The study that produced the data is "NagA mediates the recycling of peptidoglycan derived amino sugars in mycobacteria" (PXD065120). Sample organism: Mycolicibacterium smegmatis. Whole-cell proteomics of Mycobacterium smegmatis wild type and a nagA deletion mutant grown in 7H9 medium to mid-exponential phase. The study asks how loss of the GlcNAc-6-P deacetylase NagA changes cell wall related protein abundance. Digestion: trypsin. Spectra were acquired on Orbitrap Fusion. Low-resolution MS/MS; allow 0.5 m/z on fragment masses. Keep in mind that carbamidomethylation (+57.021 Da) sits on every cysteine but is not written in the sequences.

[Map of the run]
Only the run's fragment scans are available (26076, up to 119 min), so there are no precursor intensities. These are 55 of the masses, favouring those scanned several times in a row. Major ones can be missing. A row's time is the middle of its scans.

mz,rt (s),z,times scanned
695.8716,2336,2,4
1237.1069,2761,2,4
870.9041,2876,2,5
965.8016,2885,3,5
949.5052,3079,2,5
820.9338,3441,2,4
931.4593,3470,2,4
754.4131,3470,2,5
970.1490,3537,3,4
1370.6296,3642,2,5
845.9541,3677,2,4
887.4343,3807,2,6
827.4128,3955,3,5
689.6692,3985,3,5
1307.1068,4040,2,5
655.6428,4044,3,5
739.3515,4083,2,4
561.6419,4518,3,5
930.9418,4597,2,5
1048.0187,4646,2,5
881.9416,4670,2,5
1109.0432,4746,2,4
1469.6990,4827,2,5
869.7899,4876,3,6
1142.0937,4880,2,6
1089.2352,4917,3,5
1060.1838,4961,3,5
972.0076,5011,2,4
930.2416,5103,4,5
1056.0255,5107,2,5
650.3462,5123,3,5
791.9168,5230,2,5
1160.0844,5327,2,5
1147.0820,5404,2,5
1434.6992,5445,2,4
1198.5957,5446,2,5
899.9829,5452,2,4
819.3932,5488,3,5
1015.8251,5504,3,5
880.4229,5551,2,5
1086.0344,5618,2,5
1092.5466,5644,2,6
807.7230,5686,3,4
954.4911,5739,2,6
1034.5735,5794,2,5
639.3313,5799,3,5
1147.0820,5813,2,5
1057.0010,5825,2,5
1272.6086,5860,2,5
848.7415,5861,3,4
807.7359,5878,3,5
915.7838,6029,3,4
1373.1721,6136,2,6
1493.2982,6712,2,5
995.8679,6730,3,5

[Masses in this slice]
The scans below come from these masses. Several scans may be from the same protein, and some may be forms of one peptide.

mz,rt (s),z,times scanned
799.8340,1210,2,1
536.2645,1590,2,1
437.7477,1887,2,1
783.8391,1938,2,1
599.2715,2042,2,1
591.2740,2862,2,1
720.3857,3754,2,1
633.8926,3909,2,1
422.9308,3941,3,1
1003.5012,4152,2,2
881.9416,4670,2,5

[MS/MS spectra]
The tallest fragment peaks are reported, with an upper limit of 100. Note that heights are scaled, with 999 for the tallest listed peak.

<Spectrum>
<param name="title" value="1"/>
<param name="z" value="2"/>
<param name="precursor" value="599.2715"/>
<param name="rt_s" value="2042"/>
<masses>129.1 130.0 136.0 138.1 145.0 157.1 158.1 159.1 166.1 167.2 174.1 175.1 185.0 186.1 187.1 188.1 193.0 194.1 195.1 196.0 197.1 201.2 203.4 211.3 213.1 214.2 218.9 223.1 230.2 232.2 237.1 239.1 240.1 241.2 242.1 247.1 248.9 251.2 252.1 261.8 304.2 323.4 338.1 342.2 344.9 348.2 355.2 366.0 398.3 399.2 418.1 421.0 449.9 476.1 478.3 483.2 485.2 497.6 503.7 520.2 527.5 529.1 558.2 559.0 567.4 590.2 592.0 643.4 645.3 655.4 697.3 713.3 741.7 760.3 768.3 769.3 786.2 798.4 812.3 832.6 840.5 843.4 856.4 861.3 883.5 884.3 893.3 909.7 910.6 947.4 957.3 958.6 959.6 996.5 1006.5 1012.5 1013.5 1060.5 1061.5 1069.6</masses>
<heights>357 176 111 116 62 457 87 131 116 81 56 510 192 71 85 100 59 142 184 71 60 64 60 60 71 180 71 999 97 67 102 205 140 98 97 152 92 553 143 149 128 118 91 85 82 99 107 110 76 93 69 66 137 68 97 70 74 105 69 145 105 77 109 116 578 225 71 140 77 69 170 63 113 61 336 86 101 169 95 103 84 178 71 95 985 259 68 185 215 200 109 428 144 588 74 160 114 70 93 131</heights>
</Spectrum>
What each peak is: 175.1 -> y1 +R; 485.2 -> y3 +YM(ox); 947.4 -> y7; 1060.5 -> y8 +L; 251.2 -> b2 +HL; 366.0 -> b3 +D; 713.3 -> b6 +AFE; 157.1 -> y1-H2O; 304.2 -> y2-H2O; 348.2 -> b3-H2O; 223.1 -> a2; 338.1 -> a3; 590.2 -> prec-H2O 2+; 136.0 -> imm Y
Putative peptide: HLDAFEYM(ox)R (0.99)
Source protein: Adenosine deaminase (add, A0QT14)

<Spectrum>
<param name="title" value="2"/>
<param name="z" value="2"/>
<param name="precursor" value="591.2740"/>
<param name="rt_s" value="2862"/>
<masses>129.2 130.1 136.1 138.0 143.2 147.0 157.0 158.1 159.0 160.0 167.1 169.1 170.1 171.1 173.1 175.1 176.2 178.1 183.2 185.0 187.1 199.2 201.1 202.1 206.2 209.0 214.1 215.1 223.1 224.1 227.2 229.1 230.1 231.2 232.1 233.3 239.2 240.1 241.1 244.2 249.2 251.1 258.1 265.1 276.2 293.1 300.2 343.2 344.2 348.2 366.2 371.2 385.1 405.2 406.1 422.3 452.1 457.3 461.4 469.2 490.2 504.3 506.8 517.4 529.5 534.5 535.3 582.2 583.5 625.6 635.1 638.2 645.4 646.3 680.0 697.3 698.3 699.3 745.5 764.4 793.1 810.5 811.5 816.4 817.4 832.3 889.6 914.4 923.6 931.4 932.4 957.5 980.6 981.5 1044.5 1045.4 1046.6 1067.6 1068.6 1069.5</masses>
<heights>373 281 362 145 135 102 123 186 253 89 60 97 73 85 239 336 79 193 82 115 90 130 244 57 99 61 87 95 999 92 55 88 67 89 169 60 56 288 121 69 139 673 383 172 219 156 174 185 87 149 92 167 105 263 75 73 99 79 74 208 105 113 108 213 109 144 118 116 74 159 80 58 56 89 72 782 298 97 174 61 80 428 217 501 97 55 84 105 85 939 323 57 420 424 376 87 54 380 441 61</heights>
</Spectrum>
Relative to scan 1, the neutral mass is about 15.99 Da lighter. The peaks in common include scan 1's b2, b3 and y1. Moved by the same mass: that scan's y3 to 469.2, y7 to 931.4, y8 to 1044.5.
What each peak is: 175.1 -> y1 +R; 469.2 -> y3 +YM; 816.4 -> y6 +AFE; 931.4 -> y7 +D; 1044.5 -> y8 +L; 251.1 -> b2 +HL; 366.2 -> b3 +D; 158.1 -> y1-NH3; 457.3 -> y7-H2O 2+; 348.2 -> b3-H2O; 223.1 -> a2; 582.2 -> prec-H2O 2+; 136.1 -> imm Y; 817.4 -> y6 M+1; 932.4 -> y7 M+1; 1045.4 -> y8 M+1
Putative peptide: HLDAFEYMR (0.99)
Source protein: Adenosine deaminase (add, A0QT14)

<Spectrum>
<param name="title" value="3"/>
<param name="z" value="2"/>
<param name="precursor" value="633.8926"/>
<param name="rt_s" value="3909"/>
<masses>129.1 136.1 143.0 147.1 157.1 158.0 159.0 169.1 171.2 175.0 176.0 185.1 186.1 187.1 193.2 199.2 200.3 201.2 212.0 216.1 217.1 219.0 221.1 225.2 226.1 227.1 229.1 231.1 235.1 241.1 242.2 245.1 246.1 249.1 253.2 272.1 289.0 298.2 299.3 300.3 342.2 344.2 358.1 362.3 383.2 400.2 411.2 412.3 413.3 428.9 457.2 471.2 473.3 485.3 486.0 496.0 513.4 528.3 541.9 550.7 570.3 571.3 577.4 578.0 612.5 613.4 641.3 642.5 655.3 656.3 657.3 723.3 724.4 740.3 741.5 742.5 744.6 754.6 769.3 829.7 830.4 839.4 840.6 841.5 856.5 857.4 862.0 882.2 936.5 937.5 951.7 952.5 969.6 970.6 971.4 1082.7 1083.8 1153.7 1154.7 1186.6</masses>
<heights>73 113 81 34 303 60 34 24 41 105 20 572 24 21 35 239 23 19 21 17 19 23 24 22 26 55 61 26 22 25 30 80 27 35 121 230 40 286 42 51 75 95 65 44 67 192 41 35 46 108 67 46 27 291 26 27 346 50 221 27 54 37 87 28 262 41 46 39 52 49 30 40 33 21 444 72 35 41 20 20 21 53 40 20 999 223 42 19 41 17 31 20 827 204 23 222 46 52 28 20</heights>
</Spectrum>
What each peak is: 175.0 -> y1 +R; 272.1 -> y2 +P; 400.2 -> y3 +K; 513.4 -> y4 +I; 612.5 -> y5 +V; 741.5 -> y6 +E; 856.5 -> y7 +D; 428.9 -> y7 2+; 969.6 -> y8 +I; 485.3 -> y8 2+; 1082.7 -> y9 +I; 541.9 -> y9 2+; 1153.7 -> y10 +A; 577.4 -> y10 2+; 185.1 -> b2 +LA; 298.2 -> b3 +I; 655.3 -> b6 +IDE; 839.4 -> y7-NH3; 157.1 -> a2 or y1-H2O; 613.4 -> y5 M+1; 742.5 -> y6 M+1; 857.4 -> y7 M+1; 970.6 -> y8 M+1; 1083.8 -> y9 M+1; 1154.7 -> y10 M+1
Putative peptide: LAIIDEVIKPR (0.99)
Source protein: Adenosine deaminase (add, A0QT14)

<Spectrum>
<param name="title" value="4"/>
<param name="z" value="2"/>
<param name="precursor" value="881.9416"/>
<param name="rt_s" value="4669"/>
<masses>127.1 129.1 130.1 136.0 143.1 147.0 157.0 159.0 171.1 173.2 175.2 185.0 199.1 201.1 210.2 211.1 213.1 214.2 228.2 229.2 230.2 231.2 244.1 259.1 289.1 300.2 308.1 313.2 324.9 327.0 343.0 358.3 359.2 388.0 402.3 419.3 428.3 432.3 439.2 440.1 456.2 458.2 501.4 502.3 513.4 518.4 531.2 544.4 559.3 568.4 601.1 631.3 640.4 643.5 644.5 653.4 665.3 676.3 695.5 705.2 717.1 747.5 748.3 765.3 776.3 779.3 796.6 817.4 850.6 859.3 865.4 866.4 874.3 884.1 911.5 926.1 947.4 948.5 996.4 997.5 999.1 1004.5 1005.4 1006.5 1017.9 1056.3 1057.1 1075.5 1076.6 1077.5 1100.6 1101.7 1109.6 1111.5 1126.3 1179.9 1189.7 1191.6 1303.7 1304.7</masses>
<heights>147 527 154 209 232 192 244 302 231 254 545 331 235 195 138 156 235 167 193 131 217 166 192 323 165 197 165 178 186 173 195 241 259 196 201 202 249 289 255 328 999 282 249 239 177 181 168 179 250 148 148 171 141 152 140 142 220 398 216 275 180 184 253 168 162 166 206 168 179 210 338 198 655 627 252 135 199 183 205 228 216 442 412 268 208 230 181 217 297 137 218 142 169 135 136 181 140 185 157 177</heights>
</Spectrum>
What each peak is: 175.2 -> y1 +R; 359.2 -> y3 +PS; 456.2 -> y4 +P; 676.3 -> y6 +GY; 747.5 -> y7 +A; 947.4 -> y9 +AE; 1004.5 -> y10 +G; 1075.5 -> y11 +A; 1303.7 -> y13 +DI; 313.2 -> b4; 439.2 -> y4-NH3; 129.1 -> a2; 228.2 -> a3; 432.3 -> a5; 136.0 -> imm Y
Putative peptide: GVVGFDIAGAEAGYPPSR (0.99)
Source protein: Adenosine deaminase (add, A0QT14)

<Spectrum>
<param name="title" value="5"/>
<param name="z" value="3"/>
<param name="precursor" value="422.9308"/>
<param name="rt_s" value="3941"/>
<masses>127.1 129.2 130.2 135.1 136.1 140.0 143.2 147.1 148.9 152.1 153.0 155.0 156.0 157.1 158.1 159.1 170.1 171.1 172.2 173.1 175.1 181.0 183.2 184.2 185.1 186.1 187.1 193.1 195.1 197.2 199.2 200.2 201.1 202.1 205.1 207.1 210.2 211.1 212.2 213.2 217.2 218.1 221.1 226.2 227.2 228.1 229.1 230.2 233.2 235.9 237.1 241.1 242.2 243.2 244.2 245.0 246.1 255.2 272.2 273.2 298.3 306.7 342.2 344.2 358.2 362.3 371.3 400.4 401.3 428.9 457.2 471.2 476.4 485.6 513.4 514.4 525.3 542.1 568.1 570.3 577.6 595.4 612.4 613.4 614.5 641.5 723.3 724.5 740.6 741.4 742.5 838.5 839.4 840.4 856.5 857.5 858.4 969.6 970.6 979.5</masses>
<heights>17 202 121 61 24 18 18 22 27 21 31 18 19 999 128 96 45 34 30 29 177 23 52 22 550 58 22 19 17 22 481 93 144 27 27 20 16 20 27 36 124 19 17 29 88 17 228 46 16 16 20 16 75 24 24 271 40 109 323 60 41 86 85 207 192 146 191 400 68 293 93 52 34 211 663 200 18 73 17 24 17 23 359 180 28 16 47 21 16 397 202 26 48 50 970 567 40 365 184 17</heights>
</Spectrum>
Same neutral mass as scan 3, at another charge. The peaks in common include scan 3's y4, y5, y6, y7, y7 2+, y8, y8 2+ and y9 2+.
What each peak is: 175.1 -> y1 +R; 272.2 -> y2 +P; 400.4 -> y3 +K; 513.4 -> y4 +I; 612.4 -> y5 +V; 306.7 -> y5 2+; 741.4 -> y6 +E; 371.3 -> y6 2+; 856.5 -> y7 +D; 428.9 -> y7 2+; 969.6 -> y8 +I; 485.6 -> y8 2+; 542.1 -> y9 2+ +I; 185.1 -> b2 +LA; 298.3 -> b3 +I; 595.4 -> y5-NH3; 362.3 -> y6-H2O 2+; 838.5 -> y7-H2O; 157.1 -> a2 or y1-H2O; 255.2 -> y2-NH3 or b5-H2O 2+; 401.3 -> y3 M+1; 514.4 -> y4 M+1; 613.4 -> y5 M+1; 742.5 -> y6 M+1; 857.5 -> y7 M+1; 970.6 -> y8 M+1
Putative peptide: LAIIDEVIKPR (0.99)
Source protein: Adenosine deaminase (add, A0QT14)

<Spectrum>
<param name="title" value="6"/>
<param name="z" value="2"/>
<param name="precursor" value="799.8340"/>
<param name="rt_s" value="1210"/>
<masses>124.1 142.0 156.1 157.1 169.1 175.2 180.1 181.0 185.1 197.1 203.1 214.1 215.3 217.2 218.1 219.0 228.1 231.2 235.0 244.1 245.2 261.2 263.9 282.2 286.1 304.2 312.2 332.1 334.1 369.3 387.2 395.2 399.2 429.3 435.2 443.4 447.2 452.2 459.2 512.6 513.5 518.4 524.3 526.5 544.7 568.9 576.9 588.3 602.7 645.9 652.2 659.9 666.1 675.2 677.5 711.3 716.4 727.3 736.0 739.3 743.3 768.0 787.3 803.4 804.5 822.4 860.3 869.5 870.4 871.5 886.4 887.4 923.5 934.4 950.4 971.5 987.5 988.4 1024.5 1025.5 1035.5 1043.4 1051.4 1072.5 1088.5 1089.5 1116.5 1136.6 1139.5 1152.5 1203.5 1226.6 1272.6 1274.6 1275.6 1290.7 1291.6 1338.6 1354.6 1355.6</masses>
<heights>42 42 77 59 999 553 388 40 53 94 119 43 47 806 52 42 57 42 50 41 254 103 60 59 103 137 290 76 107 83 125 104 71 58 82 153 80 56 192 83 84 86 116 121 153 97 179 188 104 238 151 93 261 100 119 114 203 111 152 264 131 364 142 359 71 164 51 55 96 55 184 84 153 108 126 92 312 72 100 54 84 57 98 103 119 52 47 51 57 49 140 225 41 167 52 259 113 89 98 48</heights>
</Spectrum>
What each peak is: 175.2 -> y1 +R; 312.2 -> y2 +H; 459.2 -> y3 +M(ox); 588.3 -> y4 +E; 716.4 -> y5 +Q; 803.4 -> y6 +S; 950.4 -> y7 +M(ox); 1051.4 -> y8 +T; 526.5 -> y8 2+; 1152.5 -> y9 +T; 576.9 -> y9 2+; 1354.6 -> y11 +SD; 743.3 -> y12 2+ +M; 245.2 -> b2 +LM; 332.1 -> b3 +S; 447.2 -> b4 +D; 429.3 -> b4-H2O; 217.2 -> a2; 304.2 -> a3; 804.5 -> y6 M+1; 1355.6 -> y11 M+1
Putative peptide: LMSDTTM(ox)SQEM(ox)HR (0.99)
Source protein: Adenosine deaminase (add, A0QT14)

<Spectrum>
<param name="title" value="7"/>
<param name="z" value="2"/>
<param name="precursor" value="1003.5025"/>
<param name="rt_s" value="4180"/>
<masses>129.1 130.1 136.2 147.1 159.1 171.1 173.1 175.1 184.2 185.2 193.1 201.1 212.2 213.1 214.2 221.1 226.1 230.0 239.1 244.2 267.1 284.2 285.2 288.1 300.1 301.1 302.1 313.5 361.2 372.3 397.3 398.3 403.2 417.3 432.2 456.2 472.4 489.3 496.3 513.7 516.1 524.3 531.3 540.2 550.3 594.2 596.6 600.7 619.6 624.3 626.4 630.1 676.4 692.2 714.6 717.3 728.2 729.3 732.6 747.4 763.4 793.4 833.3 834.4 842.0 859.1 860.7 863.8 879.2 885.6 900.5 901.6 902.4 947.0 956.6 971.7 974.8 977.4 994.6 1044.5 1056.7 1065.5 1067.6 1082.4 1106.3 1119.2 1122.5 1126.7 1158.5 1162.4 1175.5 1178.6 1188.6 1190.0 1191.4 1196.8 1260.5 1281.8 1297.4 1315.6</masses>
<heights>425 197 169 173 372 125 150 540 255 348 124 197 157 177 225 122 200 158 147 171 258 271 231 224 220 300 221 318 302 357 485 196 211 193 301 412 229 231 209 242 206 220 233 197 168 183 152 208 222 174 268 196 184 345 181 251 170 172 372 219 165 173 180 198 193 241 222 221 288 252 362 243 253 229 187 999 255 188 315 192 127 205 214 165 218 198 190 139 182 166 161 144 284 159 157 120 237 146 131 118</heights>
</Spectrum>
Compared with scan 4, the neutral mass is about 243.12 Da heavier. The peaks in common include that scan's y1, y4, y6 and y7.
What each peak is: 175.1 -> y1 +R; 456.2 -> y4 +PPS; 676.4 -> y6 +GY; 747.4 -> y7 +A; 1188.6 -> y12; 301.1 -> b3 +DKG; 729.3 -> y7-H2O; 226.1 -> b2-H2O; 284.2 -> b3-NH3; 244.2 -> b2 or y2-H2O; 994.6 -> prec-H2O 2+; 136.2 -> imm Y
Putative peptide: DKGVVGFDIAGAEAGYPPSR (0.90)
Source protein: Adenosine deaminase (add, A0QT14)

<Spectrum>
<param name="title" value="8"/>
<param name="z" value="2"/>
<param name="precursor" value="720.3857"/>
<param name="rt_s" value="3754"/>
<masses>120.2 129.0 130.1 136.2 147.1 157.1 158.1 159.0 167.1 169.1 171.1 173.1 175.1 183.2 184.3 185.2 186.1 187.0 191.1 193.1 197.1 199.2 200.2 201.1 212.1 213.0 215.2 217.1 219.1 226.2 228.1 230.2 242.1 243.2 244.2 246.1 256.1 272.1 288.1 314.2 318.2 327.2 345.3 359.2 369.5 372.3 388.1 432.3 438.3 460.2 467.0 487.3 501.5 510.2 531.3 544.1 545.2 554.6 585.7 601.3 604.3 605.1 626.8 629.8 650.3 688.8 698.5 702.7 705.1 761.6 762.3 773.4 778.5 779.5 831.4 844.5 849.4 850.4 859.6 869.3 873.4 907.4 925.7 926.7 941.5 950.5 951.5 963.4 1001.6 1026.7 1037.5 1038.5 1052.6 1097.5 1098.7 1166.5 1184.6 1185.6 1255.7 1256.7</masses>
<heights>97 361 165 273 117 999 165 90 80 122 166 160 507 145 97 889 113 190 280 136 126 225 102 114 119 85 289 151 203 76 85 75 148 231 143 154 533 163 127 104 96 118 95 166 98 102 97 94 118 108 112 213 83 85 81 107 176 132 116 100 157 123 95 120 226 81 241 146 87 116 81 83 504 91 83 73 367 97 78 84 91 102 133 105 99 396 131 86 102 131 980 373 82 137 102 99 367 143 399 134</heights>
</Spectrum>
What each peak is: 175.1 -> y1 +R; 246.1 -> y2 +A; 359.2 -> y3 +L; 487.3 -> y4 +Q; 650.3 -> y5 +Y; 778.5 -> y6 +Q; 849.4 -> y7 +A; 950.5 -> y8 +T; 1037.5 -> y9 +S; 1184.6 -> y10 +F; 1255.7 -> y11 +A; 185.2 -> b2 +AI; 256.1 -> b3 +A; 167.1 -> b2-H2O; 773.4 -> b8-NH3; 157.1 -> a2; 228.1 -> y2-H2O or a3; 120.2 -> imm F; 136.2 -> imm Y; 779.5 -> y6 M+1; 850.4 -> y7 M+1; 951.5 -> y8 M+1; 1038.5 -> y9 M+1; 1185.6 -> y10 M+1; 1256.7 -> y11 M+1
Putative peptide: AIAFSTAQYQLAR (0.99)
Source protein: FAD-containing monooxygenase EthA (ethA, A0R665)

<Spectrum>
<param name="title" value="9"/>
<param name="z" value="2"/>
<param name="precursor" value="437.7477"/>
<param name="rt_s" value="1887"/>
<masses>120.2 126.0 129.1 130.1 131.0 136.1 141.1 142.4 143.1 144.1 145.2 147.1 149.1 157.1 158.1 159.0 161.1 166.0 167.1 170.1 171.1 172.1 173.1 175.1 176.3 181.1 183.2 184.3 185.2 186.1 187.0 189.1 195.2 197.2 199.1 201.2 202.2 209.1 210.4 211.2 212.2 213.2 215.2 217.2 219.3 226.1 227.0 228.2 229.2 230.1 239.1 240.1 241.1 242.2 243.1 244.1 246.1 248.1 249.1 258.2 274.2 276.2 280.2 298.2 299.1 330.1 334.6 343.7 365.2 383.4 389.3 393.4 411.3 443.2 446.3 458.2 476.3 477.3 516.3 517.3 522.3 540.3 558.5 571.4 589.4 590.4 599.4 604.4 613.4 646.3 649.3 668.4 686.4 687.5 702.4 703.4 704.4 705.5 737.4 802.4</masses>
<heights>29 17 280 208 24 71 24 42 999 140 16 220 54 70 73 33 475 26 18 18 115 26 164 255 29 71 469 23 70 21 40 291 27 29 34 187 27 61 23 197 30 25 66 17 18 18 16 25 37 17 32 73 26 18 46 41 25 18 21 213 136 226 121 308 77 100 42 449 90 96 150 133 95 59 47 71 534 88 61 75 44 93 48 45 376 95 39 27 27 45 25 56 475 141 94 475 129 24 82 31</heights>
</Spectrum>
What each peak is: 147.1 -> y1 +K; 276.2 -> y2 +E; 389.3 -> y3 +L; 476.3 -> y4 +S; 589.4 -> y5 +L; 686.4 -> y6 +P; 343.7 -> y6 2+; 189.1 -> b2 +ST; 599.4 -> b6; 129.1 -> y1-H2O; 668.4 -> y6-H2O; 171.1 -> b2-H2O; 161.1 -> a2; 258.2 -> a3 or y2-H2O; 477.3 -> y4 M+1; 590.4 -> y5 M+1; 687.5 -> y6 M+1
Putative peptide: STPLSLEK (0.99)
Source protein: Adenosine deaminase (add, A0QT14)

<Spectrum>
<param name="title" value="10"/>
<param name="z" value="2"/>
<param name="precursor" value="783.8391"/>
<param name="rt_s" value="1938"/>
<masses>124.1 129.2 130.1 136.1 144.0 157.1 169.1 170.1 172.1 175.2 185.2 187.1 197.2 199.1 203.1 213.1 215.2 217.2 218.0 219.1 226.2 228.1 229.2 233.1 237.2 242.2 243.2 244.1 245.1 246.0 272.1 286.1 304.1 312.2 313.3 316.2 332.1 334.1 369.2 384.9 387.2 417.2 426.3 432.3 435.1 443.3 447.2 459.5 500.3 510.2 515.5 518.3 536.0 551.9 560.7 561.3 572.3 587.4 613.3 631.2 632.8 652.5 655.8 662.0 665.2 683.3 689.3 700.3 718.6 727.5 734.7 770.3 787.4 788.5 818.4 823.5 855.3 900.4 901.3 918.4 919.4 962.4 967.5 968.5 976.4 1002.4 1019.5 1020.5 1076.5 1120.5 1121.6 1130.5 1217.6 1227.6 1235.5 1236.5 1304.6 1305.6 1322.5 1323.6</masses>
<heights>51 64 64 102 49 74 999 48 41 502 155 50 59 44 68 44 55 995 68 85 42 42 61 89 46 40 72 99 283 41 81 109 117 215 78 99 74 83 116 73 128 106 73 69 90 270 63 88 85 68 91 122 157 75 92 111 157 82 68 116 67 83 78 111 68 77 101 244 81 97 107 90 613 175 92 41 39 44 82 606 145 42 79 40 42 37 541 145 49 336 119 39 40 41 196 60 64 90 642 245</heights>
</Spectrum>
Relative to scan 6, this peptide measures about 31.99 Da lighter. Recurring here: that scan's b2, b3, b4, y1 and y2. Moved by the same mass, divided by the ion's charge: scan 6's y7 to 918.4, y8 to 1019.5, y8 2+ to 510.2, y9 to 1120.5, y9 2+ to 560.7.
What each peak is: 175.2 -> y1 +R; 312.2 -> y2 +H; 443.3 -> y3 +M; 572.3 -> y4 +E; 700.3 -> y5 +Q; 787.4 -> y6 +S; 918.4 -> y7 +M; 1019.5 -> y8 +T; 510.2 -> y8 2+; 1120.5 -> y9 +T; 560.7 -> y9 2+; 1235.5 -> y10 +D; 1322.5 -> y11 +S; 662.0 -> y11 2+; 727.5 -> y12 2+ +M; 245.1 -> b2 +LM; 332.1 -> b3 +S; 447.2 -> b4 +D; 157.1 -> y1-H2O; 426.3 -> y3-NH3; 683.3 -> y5-NH3; 900.4 -> y7-H2O; 901.3 -> y7-NH3; 1002.4 -> y8-NH3; 1304.6 -> y11-H2O; 228.1 -> b2-NH3; 631.2 -> b6-H2O; 217.2 -> a2; 304.1 -> a3; 967.5 -> a9; 1227.6 -> a11; 788.5 -> y6 M+1; 919.4 -> y7 M+1; 1020.5 -> y8 M+1; 1121.6 -> y9 M+1; 1236.5 -> y10 M+1; 1323.6 -> y11 M+1
Putative peptide: LMSDTTMSQEMHR (0.99)
Source protein: Adenosine deaminase (add, A0QT14)

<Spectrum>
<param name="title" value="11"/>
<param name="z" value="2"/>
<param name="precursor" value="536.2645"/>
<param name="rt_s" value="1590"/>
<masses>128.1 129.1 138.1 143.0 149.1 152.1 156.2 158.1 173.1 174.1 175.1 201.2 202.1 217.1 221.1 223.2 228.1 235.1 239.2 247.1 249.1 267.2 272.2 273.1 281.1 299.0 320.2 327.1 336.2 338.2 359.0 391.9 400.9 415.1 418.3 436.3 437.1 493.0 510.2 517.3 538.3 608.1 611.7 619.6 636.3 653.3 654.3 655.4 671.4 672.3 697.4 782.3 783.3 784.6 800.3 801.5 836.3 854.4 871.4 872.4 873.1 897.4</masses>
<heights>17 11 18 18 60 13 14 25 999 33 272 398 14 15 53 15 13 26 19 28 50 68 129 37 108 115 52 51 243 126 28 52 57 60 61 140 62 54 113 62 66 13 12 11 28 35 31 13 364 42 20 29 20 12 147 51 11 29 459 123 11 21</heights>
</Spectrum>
What each peak is: 175.1 -> y1 +R; 671.4 -> y5; 336.2 -> y5 2+; 800.3 -> y6 +E; 871.4 -> y7 +A; 436.3 -> y7 2+; 201.2 -> b2 +SI; 272.2 -> b3 +A; 538.3 -> b5 +EH; 897.4 -> b8 +PFD; 158.1 -> y1-NH3; 517.3 -> y4-NH3; 653.3 -> y5-H2O; 854.4 -> y7-NH3; 173.1 -> a2; 672.3 -> y5 M+1; 801.5 -> y6 M+1; 872.4 -> y7 M+1
Putative peptide: SIAEHPFDR (0.99)
Source protein: Adenosine deaminase (add, A0QT14)

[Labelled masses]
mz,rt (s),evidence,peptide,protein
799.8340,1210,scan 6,LMSDTTM(ox)SQEM(ox)HR,add
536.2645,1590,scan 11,SIAEHPFDR,add
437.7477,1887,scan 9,STPLSLEK,add
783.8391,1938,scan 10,LMSDTTMSQEMHR,add
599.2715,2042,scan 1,HLDAFEYM(ox)R,add
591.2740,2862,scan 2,HLDAFEYMR,add
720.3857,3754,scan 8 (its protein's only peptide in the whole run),AIAFSTAQYQLAR,ethA (rests on one peptide)
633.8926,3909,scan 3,LAIIDEVIKPR,add
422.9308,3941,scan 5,LAIIDEVIKPR,add
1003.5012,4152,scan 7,DKGVVGFDIAGAEAGYPPSR,add
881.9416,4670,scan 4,GVVGFDIAGAEAGYPPSR,add

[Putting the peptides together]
- Scans 1, 2, 3, 4, 5, 6, 7, 9, 10 and 11: 7 peptides of Adenosine deaminase (add, A0QT14). These scans cover residues 6-13, 175-203, 283-291, 307-319 and 350-360 of its 366 residues.